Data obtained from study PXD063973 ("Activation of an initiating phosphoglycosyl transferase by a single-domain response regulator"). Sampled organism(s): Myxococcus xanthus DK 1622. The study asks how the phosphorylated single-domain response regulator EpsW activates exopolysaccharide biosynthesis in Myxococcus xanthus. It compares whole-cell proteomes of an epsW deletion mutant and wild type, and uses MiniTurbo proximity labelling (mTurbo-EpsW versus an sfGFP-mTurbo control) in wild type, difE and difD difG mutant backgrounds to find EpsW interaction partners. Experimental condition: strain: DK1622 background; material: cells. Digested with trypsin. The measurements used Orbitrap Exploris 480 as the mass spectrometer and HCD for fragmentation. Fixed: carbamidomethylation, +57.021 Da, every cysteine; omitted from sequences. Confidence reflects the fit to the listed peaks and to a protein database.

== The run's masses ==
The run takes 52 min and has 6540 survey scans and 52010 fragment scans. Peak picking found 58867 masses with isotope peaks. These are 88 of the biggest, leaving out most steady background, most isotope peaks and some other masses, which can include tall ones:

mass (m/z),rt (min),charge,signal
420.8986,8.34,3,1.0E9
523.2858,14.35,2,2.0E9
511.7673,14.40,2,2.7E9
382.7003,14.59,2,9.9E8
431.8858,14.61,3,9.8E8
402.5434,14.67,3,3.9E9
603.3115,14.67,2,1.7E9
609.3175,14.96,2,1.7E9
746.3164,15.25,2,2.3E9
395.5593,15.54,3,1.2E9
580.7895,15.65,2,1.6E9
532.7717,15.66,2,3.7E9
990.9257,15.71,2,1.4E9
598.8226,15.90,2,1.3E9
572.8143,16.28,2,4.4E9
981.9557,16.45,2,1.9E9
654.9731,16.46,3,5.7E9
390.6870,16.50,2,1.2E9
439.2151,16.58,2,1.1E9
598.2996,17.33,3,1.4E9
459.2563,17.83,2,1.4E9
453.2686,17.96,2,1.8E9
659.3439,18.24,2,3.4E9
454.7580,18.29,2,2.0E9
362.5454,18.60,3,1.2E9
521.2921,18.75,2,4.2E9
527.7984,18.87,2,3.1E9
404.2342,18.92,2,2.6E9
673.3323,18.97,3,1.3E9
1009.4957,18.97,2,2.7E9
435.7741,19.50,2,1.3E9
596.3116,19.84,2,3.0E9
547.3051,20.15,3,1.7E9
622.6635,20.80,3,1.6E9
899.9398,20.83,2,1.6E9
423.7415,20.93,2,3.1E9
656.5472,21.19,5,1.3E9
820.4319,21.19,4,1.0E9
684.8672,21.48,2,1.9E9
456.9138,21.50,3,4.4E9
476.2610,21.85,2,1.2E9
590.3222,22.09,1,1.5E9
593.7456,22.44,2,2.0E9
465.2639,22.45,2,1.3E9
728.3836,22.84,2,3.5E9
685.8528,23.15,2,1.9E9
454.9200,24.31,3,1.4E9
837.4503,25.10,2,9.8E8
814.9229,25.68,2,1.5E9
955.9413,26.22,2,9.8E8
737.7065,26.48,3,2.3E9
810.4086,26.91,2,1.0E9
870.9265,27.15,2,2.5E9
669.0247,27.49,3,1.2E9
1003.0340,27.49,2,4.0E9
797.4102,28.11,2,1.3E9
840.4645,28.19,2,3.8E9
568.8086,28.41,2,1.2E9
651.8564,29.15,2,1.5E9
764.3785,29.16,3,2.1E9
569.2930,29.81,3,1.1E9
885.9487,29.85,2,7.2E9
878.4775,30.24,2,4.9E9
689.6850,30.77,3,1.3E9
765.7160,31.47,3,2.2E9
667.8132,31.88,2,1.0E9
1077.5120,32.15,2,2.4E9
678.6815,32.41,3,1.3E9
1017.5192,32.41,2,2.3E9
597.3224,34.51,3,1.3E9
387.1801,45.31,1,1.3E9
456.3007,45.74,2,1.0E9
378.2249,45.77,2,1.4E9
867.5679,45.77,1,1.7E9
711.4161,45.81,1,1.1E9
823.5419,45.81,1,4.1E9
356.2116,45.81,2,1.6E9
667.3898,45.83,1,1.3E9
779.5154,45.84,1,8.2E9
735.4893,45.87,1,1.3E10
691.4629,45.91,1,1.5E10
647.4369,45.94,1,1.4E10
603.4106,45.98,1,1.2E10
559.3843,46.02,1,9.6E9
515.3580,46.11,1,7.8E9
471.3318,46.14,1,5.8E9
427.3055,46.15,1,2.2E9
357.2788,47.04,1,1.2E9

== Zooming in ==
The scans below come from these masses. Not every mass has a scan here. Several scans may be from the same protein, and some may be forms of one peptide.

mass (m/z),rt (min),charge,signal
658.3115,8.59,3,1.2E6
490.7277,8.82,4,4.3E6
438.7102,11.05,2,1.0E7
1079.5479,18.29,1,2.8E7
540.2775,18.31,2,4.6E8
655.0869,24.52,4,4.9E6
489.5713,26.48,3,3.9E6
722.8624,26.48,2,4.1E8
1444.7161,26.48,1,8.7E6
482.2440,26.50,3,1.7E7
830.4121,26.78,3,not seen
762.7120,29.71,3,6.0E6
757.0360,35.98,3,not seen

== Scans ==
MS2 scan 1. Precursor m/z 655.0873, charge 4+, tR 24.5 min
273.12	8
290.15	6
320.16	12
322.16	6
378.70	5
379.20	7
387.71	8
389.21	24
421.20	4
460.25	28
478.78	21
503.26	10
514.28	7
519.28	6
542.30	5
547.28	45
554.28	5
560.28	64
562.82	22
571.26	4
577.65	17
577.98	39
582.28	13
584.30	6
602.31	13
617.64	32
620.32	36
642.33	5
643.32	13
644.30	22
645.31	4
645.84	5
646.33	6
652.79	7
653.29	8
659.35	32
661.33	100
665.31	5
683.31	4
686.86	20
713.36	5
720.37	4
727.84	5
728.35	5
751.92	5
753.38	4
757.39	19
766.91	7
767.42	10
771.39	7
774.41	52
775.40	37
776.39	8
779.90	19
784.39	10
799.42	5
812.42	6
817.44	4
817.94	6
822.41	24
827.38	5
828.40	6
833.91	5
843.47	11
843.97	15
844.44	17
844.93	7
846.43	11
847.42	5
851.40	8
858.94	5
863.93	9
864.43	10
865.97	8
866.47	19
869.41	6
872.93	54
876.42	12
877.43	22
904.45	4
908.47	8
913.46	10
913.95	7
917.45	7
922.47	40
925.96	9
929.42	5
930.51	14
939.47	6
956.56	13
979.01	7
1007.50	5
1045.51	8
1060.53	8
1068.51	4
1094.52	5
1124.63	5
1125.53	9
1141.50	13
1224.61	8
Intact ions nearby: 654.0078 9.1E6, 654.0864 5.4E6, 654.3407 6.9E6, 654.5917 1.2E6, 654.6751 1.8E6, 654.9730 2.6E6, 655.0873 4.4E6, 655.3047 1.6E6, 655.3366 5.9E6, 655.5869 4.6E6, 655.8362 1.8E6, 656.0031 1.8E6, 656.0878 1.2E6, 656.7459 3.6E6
Marked peaks: 290.15 (y(2)); 389.21 (y(3)); 460.25 (y(4)); 547.28 (y(5)); 661.33 (y(6)); 774.41 (y(7)); 387.71 (y(7)^2); 930.51 (y(9)); 519.28 (b(5)); 620.32 (b(6)); 846.43 (b(8)); 917.45 (b(9)); 1045.51 (b(10)); 686.86 (b(13)^2); 779.90 (b(14)^2); 872.93 (b(16)^2); 582.28 (b(16)^3); 922.47 (b(17)^2); 979.01 (b(18)^2); 273.12 (y(2)-NH3); 643.32 (y(6)-H2O); 644.30 (y(6)-NH3); 322.16 (y(6)-H2O^2); 757.39 (y(7)-NH3); 378.70 (y(7)-H2O^2); 379.20 (y(7)-NH3^2); 602.31 (b(6)-H2O); 828.40 (b(8)-H2O); 642.33 (b(12)-H2O^2); 771.39 (b(14)-NH3^2); 863.93 (b(16)-H2O^2); 864.43 (b(16)-NH3^2); 913.95 (b(17)-NH3^2)
Proposed peptides: {"KSTTTTPEAQKQAWEGVLNSAVDR": "99%"}
Source protein: Uncharacterized protein (MXAN_2455, Q1D9J7)
Probably co-isolated: NAHSATTWSGQYVGGAEAR (3+, m/z 654.97): 503.26 (y(5)); 560.28 (y(6)); 659.35 (y(7)); 683.31 (b(7)); 822.41 (y(8)); 1007.50 (y(10)); 1094.52 (y(11)); 1141.50 (b(11))

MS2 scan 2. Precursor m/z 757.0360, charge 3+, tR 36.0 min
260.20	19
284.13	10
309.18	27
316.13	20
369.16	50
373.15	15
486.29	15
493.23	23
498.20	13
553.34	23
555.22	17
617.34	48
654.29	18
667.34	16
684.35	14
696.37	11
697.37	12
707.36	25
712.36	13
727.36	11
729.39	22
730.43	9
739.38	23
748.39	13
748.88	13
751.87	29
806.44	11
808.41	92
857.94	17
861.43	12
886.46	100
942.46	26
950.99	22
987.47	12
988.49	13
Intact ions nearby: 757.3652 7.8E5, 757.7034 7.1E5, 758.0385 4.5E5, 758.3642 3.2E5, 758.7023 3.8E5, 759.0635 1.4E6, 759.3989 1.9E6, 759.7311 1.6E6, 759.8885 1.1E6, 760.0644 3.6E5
Marked peaks: 260.20 (y(2)); 486.29 (y(4)); 751.87 (y(13)^2); 808.41 (y(14)^2); 857.94 (y(15)^2); 886.46 (y(16)^2); 950.99 (y(17)^2); 369.16 (b(3)); 498.20 (b(4)); 555.22 (b(5)); 654.29 (b(6)); 712.36 (y(6)-NH3); 942.46 (y(17)-NH3^2); 316.13 (WE internal); 373.15 (WEG internal)
Proposed peptides: {"[Gln->pyro-Glu]-QAWEGVLNSAVDRMNEPEIK": "90%"}
Source protein: Uncharacterized protein (MXAN_2455, Q1D9J7)

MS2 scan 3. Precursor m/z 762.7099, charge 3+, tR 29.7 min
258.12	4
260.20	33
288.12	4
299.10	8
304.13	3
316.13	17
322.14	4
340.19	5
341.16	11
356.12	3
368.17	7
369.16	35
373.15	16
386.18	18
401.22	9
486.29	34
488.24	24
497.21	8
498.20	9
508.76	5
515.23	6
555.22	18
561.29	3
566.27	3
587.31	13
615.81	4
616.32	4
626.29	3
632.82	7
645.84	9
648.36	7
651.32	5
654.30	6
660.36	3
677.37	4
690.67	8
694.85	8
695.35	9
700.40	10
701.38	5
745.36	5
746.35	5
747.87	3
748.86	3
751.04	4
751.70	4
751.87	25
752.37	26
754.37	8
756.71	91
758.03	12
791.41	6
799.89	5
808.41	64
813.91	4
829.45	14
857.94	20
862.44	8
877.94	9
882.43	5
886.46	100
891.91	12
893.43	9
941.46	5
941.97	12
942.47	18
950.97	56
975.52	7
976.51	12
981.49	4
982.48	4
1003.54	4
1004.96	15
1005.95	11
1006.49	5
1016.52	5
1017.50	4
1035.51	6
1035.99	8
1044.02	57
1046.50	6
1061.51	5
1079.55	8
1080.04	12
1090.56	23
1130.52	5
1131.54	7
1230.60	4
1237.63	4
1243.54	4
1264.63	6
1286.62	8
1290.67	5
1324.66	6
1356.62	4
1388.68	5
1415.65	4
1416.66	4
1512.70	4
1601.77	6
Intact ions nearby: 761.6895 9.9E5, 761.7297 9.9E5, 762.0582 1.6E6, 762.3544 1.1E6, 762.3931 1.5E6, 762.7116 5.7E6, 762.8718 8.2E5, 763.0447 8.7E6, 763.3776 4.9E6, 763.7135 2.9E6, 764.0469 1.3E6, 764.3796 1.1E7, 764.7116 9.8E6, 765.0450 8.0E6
Against scan 2, the neutral mass is about 17.02 Da heavier. Shared peaks include that scan's y(2), y(4), y(13)^2, y(14)^2, y(15)^2, y(16)^2 and y(17)^2. Shifted by that mass: scan 2's b(3) to 386.18, b(4) to 515.23.
Marked peaks: 260.20 (y(2)); 486.29 (y(4)); 1016.52 (y(8)); 508.76 (y(8)^2); 1131.54 (y(9)); 566.27 (y(9)^2); 1230.60 (y(10)); 615.81 (y(10)^2); 651.32 (y(11)^2); 1388.68 (y(12)); 694.85 (y(12)^2); 751.87 (y(13)^2); 808.41 (y(14)^2); 857.94 (y(15)^2); 886.46 (y(16)^2); 950.97 (y(17)^2); 1044.02 (y(18)^2); 1079.55 (y(19)^2); 386.18 (b(3)); 515.23 (b(4)); 799.89 (y(14)-NH3^2); 877.94 (y(16)-NH3^2); 941.97 (y(17)-H2O^2); 942.47 (y(17)-NH3^2); 1035.51 (y(18)-NH3^2); 368.17 (b(3)-H2O); 369.16 (b(3)-NH3); 497.21 (b(4)-H2O); 498.20 (b(4)-NH3); 555.22 (b(5)-NH3); 654.30 (b(6)-NH3); 891.91 (b(16)-H2O^2); 1004.96 (b(18)-H2O^2); 1061.51 (b(19)-H2O^2); 756.71 (precursor-H2O^3); 258.12 (AW internal); 316.13 (WE internal); 340.19 (PEI internal); 373.15 (WEG internal); 695.35 (y(12)^2 M+1); 752.37 (y(13)^2 M+1)
Proposed peptides: {"QAWEGVLNSAVDRMNEPEIK": "99%"}
Source protein: Uncharacterized protein (MXAN_2455, Q1D9J7)

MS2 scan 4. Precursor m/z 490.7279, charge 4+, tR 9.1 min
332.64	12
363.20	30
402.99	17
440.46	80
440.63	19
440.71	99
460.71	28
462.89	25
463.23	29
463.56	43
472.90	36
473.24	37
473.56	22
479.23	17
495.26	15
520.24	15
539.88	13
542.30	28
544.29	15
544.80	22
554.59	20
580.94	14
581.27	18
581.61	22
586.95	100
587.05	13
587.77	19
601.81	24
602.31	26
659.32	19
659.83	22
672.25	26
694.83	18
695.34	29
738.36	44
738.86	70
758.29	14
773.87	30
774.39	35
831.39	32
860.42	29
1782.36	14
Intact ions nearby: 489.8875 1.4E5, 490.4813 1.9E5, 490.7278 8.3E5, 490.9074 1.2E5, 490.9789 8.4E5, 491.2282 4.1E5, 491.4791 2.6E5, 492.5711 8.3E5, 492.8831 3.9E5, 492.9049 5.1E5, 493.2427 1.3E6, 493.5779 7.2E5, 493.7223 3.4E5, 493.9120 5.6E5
Marked peaks: 860.42 (y(8)); 544.29 (y(10)^2); 363.20 (y(10)^3); 601.81 (y(11)^2); 659.32 (y(12)^2); 694.83 (y(13)^2); 463.56 (y(13)^3); 738.36 (y(14)^2); 773.87 (y(15)^2); 831.39 (y(16)^2); 554.59 (y(16)^3); 586.95 (y(17)^3); 440.46 (y(17)^4); 758.29 (b(8)); 440.71 (y(17)^4 M+1); 602.31 (y(11)^2 M+1); 659.83 (y(12)^2 M+1); 738.86 (y(14)^2 M+1)
Proposed peptides: {"SNPN[Deamidated]ASADDVKSHAESTTK": "50%", "SN[Deamidated]PNASADDVKSHAESTTK": "45%"}
The fragments leave the site open.
Source protein: Uncharacterized protein (MXAN_2455, Q1D9J7)

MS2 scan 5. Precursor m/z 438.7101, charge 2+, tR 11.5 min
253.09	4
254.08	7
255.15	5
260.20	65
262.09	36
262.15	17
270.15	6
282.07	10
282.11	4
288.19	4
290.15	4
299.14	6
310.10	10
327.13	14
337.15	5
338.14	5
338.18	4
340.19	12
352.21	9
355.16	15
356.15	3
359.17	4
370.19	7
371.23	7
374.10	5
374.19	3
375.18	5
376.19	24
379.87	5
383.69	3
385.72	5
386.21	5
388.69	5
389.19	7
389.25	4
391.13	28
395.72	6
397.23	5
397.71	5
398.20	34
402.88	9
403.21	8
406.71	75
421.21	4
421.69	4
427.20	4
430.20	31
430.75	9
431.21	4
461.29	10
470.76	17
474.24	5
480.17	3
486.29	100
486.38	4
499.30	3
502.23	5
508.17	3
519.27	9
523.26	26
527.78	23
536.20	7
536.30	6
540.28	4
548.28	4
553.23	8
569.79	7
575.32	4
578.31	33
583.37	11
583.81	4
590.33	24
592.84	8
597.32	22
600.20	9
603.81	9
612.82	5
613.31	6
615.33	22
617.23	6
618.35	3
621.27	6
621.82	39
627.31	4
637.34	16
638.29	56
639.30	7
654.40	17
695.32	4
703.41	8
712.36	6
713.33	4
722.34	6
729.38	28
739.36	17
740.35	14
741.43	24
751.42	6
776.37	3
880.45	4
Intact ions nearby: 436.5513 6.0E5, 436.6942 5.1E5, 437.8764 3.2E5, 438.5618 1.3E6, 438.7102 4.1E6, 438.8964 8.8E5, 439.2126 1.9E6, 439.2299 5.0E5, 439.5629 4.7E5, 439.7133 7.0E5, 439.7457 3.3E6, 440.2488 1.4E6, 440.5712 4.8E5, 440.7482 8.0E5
Marked peaks: 260.20 (y(2)); 389.25 (y(3)); 486.29 (y(4)); 615.33 (y(5)); 729.38 (y(6)); 262.09 (b(2)); 391.13 (b(3)); 617.23 (b(5)); 371.23 (y(3)-H2O); 597.32 (y(5)-H2O); 712.36 (y(6)-NH3); 327.13 (b(3)-CH4SO); 374.10 (b(3)-NH3); 553.23 (b(5)-CH4SO); 600.20 (b(5)-NH3); 406.71 (precursor-CH4SO^2); 430.20 (precursor-NH3^2); 338.14 (EPE-H2O internal); 340.19 (PEI internal); 356.15 (EPE internal)
Proposed peptides: {"M[Oxidation]NEPEIK": "99%"}
Source protein: Uncharacterized protein (MXAN_2455, Q1D9J7)

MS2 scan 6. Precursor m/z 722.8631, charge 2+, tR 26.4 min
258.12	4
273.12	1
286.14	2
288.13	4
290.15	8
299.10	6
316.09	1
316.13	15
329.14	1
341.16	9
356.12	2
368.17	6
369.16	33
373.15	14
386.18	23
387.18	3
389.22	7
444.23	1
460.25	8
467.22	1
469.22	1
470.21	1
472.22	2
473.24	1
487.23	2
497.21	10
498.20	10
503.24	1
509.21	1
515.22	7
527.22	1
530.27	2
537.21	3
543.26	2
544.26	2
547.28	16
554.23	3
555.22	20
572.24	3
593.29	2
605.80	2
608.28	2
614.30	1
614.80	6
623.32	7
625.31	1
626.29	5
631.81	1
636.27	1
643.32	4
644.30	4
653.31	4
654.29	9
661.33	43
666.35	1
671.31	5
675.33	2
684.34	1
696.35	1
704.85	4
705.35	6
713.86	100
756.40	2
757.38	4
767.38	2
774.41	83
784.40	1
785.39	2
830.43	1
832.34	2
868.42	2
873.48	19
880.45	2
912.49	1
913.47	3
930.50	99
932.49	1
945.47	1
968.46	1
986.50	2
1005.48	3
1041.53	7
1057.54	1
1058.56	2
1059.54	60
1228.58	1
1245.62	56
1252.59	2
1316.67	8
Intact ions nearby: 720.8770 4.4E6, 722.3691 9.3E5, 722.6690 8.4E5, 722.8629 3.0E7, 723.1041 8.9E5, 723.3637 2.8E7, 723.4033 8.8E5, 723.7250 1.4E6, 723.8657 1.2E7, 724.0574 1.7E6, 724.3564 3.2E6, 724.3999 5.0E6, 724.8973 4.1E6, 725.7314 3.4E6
Against scan 3, the neutral mass is about 841.40 Da lighter. Shared peaks include that scan's b(3) and b(4). Shifted by that mass, divided by the ion's charge: that scan's y(9) to 290.15 (y(2) here), y(10) to 389.22 (y(3) here), y(12) to 547.28 (y(5) here), y(17)^2 to 530.27 (y(10)^2 here), y(18)^2 to 623.32 (y(11)^2 here).
Marked peaks: 290.15 (y(2)); 389.22 (y(3)); 460.25 (y(4)); 547.28 (y(5)); 661.33 (y(6)); 774.41 (y(7)); 873.48 (y(8)); 930.50 (y(9)); 1059.54 (y(10)); 530.27 (y(10)^2); 1245.62 (y(11)); 623.32 (y(11)^2); 1316.67 (y(12)); 386.18 (b(3)); 515.22 (b(4)); 572.24 (b(5)); 671.31 (b(6)); 784.40 (b(7)); 273.12 (y(2)-NH3); 643.32 (y(6)-H2O); 644.30 (y(6)-NH3); 756.40 (y(7)-H2O); 757.38 (y(7)-NH3); 912.49 (y(9)-H2O); 913.47 (y(9)-NH3); 1041.53 (y(10)-H2O); 614.30 (y(11)-H2O^2); 614.80 (y(11)-NH3^2); 368.17 (b(3)-H2O); 369.16 (b(3)-NH3); 497.21 (b(4)-H2O); 498.20 (b(4)-NH3); 554.23 (b(5)-H2O); 555.22 (b(5)-NH3); 653.31 (b(6)-H2O); 654.29 (b(6)-NH3); 1252.59 (b(12)-H2O); 487.23 (a(4)); 713.86 (precursor-H2O^2); 258.12 (AW internal); 286.14 (EGV internal); 288.13 (WE-CO internal); 316.13 (WE internal); 373.15 (WEG internal); 472.22 (WEGV internal)
Proposed peptides: {"QAWEGVLNSAVDR": "99%"}
Source protein: Uncharacterized protein (MXAN_2455, Q1D9J7)

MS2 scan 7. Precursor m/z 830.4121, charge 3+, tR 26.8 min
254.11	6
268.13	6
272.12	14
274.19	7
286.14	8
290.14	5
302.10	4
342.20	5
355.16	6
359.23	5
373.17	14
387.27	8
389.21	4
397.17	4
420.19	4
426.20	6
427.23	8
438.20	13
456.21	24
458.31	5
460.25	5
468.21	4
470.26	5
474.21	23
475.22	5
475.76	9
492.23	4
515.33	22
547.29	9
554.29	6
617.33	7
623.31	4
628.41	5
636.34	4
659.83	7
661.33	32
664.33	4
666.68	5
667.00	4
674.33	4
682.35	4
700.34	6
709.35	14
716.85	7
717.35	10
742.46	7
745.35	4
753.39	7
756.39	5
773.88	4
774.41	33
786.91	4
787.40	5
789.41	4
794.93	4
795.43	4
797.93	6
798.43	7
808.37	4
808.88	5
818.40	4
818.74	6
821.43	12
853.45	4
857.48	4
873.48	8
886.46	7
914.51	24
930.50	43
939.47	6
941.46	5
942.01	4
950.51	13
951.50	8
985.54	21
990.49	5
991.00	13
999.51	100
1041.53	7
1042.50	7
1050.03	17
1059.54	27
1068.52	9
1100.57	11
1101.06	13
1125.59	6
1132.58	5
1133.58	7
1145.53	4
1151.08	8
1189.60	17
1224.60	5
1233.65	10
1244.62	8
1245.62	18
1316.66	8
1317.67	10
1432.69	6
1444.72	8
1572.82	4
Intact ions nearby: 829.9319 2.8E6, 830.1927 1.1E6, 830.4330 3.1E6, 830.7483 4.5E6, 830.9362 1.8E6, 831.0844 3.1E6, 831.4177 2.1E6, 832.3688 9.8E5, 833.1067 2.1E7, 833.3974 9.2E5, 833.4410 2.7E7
Against scan 1, the neutral mass is about 128.11 Da lighter. The peaks in common include that scan's y(2), y(3), y(4), y(5), y(6), y(7) and y(9). Shifted by that mass, divided by the ion's charge: that scan's b(6) to 492.23 (b(5) here), b(16)^2 to 808.88 (b(15)^2 here).
Marked peaks: 290.14 (y(2)); 389.21 (y(3)); 460.25 (y(4)); 547.29 (y(5)); 661.33 (y(6)); 774.41 (y(7)); 873.48 (y(8)); 930.50 (y(9)); 1059.54 (y(10)); 1245.62 (y(11)); 623.31 (y(11)^2); 1316.66 (y(12)); 1444.72 (y(13)); 1572.82 (y(14)); 786.91 (y(14)^2); 886.46 (y(16)^2); 999.51 (y(18)^2); 1050.03 (y(19)^2); 1151.08 (y(21)^2); 492.23 (b(5)); 1244.62 (b(12)); 808.88 (b(15)^2); 1100.57 (b(21)^2); 756.39 (y(7)-H2O); 1041.53 (y(10)-H2O); 1042.50 (y(10)-NH3); 990.49 (y(18)-H2O^2); 991.00 (y(18)-NH3^2); 272.12 (b(3)-H2O); 373.17 (b(4)-H2O); 474.21 (b(5)-H2O); 268.13 (EGV-H2O internal); 286.14 (EGV internal); 426.20 (PEAQ internal); 554.29 (PEAQK internal); 1317.67 (y(12) M+1)
Proposed peptides: {"STTTTPEAQKQAWEGVLNSAVDR": "99%"}
Source protein: Uncharacterized protein (MXAN_2455, Q1D9J7)
Probably co-isolated: LLDQGM[Oxidation]AGDNIGALVR (2+, m/z 829.93): 274.19 (y(2)); 342.20 (b(3)); 387.27 (y(3)); 458.31 (y(4)); 470.26 (b(4)); 515.33 (y(5)); 628.41 (y(6)); 745.35 (b(7)); 914.51 (y(9)); 985.54 (y(10)); 1132.58 (y(11)); 1189.60 (y(12)); 1432.69 (y(14))

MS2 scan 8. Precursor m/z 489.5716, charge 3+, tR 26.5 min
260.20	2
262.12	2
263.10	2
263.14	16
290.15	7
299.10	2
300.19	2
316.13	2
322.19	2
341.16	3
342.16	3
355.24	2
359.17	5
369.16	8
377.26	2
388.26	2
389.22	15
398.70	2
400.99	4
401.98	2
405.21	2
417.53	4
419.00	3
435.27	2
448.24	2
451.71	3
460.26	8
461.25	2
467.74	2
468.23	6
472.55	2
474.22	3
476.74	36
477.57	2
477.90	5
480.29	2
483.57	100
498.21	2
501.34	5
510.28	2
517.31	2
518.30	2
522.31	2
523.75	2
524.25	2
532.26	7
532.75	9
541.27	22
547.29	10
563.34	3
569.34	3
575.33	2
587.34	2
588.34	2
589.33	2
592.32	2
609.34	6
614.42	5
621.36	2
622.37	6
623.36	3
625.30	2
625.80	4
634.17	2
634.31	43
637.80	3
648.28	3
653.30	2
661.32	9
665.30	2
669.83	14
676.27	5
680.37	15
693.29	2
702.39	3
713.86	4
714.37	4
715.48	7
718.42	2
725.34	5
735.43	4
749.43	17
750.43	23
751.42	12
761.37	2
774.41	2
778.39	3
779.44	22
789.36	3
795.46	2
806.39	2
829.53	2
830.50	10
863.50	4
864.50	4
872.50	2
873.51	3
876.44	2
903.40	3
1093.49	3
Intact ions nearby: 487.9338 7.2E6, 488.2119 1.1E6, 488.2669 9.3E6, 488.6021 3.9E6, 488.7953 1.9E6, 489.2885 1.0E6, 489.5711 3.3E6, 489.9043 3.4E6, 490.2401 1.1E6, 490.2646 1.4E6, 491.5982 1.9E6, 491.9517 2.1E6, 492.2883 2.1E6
Marked peaks: no ion series assigned
Proposed peptides: none found

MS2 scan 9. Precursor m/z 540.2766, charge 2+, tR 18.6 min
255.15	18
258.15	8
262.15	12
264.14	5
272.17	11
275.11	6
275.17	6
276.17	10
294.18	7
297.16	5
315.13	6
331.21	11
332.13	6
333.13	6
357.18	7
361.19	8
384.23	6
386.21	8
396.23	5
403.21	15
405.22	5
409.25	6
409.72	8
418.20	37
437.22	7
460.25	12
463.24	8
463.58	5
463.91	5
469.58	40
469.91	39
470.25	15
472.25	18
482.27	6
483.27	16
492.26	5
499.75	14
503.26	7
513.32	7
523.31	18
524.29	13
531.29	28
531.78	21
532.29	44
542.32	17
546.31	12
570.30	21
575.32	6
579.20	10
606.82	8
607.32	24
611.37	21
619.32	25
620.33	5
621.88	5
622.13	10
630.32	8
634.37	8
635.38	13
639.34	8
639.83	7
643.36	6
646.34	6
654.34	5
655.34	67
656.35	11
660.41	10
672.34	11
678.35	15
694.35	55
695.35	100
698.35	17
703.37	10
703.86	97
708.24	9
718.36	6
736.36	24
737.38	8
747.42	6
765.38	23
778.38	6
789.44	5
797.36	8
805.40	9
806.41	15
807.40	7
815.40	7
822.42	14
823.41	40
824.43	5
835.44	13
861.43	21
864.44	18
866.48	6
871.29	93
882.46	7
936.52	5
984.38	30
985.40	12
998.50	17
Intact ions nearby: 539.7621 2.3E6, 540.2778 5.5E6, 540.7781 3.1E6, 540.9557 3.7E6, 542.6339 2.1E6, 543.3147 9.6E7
Marked peaks: 361.19 (y(3)); 418.20 (y(4)); 531.29 (y(5)); 694.35 (y(6)); 822.42 (y(7)); 258.15 (b(3)); 386.21 (b(4)); 805.40 (y(7)-NH3); 503.26 (y(9)-NH3^2); 531.78 (precursor-NH3^2)
Proposed peptides: {"GSLQYLGEGR": "90%"}
Source protein: Uncharacterized protein (MXAN_2455, Q1D9J7)

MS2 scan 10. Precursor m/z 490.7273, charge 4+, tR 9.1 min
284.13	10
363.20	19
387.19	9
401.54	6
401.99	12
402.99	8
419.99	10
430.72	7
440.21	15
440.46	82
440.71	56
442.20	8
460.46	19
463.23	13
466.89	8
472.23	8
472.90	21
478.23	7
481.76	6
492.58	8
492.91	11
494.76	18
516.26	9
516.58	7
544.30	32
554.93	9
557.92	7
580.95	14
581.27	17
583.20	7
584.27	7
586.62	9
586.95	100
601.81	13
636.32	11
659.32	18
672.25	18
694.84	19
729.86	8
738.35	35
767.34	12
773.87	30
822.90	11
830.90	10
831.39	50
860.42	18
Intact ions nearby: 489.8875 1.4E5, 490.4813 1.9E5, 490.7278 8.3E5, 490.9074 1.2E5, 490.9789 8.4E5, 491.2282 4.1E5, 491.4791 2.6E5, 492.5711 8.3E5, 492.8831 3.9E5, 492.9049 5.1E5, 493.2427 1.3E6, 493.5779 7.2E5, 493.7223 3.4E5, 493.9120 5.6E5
Marked peaks: 636.32 (y(6)); 387.19 (y(7)^2); 860.42 (y(8)); 430.72 (y(8)^2); 494.76 (y(9)^2); 544.30 (y(10)^2); 363.20 (y(10)^3); 601.81 (y(11)^2); 401.54 (y(11)^3); 659.32 (y(12)^2); 694.84 (y(13)^2); 738.35 (y(14)^2); 492.58 (y(14)^3); 773.87 (y(15)^2); 516.26 (y(15)^3); 830.90 (y(16)^2); 586.62 (y(17)^3); 440.21 (y(17)^4); 442.20 (b(13)^3); 492.91 (y(14)^3 M+1)
Proposed peptides: {"SN[Deamidated]PNASADDVKSHAESTTK": "60%", "SNPN[Deamidated]ASADDVKSHAESTTK": "35%"}
The fragments leave the site open.
Source protein: Uncharacterized protein (MXAN_2455, Q1D9J7)

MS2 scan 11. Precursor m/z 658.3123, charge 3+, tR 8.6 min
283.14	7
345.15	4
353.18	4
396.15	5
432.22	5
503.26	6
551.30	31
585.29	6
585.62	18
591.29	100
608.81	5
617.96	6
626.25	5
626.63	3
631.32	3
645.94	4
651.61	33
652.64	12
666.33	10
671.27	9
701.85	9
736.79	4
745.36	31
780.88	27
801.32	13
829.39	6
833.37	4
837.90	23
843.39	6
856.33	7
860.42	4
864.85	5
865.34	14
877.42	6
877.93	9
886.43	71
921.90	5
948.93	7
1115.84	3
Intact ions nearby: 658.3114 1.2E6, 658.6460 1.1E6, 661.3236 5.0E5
Marked peaks: 283.14 (y(5)^2); 860.42 (y(8)); 551.30 (y(10)^2); 608.81 (y(11)^2); 666.33 (y(12)^2); 701.85 (y(13)^2); 745.36 (y(14)^2); 780.88 (y(15)^2); 837.90 (y(16)^2); 886.43 (y(17)^2); 591.29 (y(17)^3); 843.39 (y(8)-NH3); 829.39 (y(16)-NH3^2); 877.42 (y(17)-H2O^2); 877.93 (y(17)-NH3^2); 396.15 (b(4)-NH3); 652.64 (precursor-NH3^3)
Proposed peptides: {"SNPNASADDVK[Methyl]SHAESTTK": "75%", "SNPNASADD[Methyl]VKSHAESTTK": "5%"}
The fragments leave the site open.
Source protein: Uncharacterized protein (MXAN_2455, Q1D9J7)

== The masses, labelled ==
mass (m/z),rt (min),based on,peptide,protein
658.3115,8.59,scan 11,SNPNASADDVK[Methyl]SHAESTTK (site uncertain),Uncharacterized protein (Q1D9J7)
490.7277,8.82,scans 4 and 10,SN[Deamidated]PNASADDVKSHAESTTK (site uncertain),Uncharacterized protein (Q1D9J7)
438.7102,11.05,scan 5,M[Oxidation]NEPEIK,Uncharacterized protein (Q1D9J7)
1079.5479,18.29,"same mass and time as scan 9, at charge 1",GSLQYLGEGR,Uncharacterized protein (Q1D9J7)
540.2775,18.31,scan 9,GSLQYLGEGR,Uncharacterized protein (Q1D9J7)
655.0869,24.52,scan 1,KSTTTTPEAQKQAWEGVLNSAVDR,Uncharacterized protein (Q1D9J7)
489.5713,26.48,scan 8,unassigned,-
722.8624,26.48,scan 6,QAWEGVLNSAVDR,Uncharacterized protein (Q1D9J7)
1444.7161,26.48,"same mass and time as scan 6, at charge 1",QAWEGVLNSAVDR,Uncharacterized protein (Q1D9J7)
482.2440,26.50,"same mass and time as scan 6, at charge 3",QAWEGVLNSAVDR,Uncharacterized protein (Q1D9J7)
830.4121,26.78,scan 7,STTTTPEAQKQAWEGVLNSAVDR,Uncharacterized protein (Q1D9J7)
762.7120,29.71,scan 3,QAWEGVLNSAVDRMNEPEIK,Uncharacterized protein (Q1D9J7)
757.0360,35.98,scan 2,[Gln->pyro-Glu]-QAWEGVLNSAVDRMNEPEIK,Uncharacterized protein (Q1D9J7)

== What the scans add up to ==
- Scans 1, 2, 3, 4, 5, 6, 7, 9, 10 and 11: 7 peptides of Uncharacterized protein (MXAN_2455, Q1D9J7). These scans cover residues 15-55 and 73-91 of its 125 residues.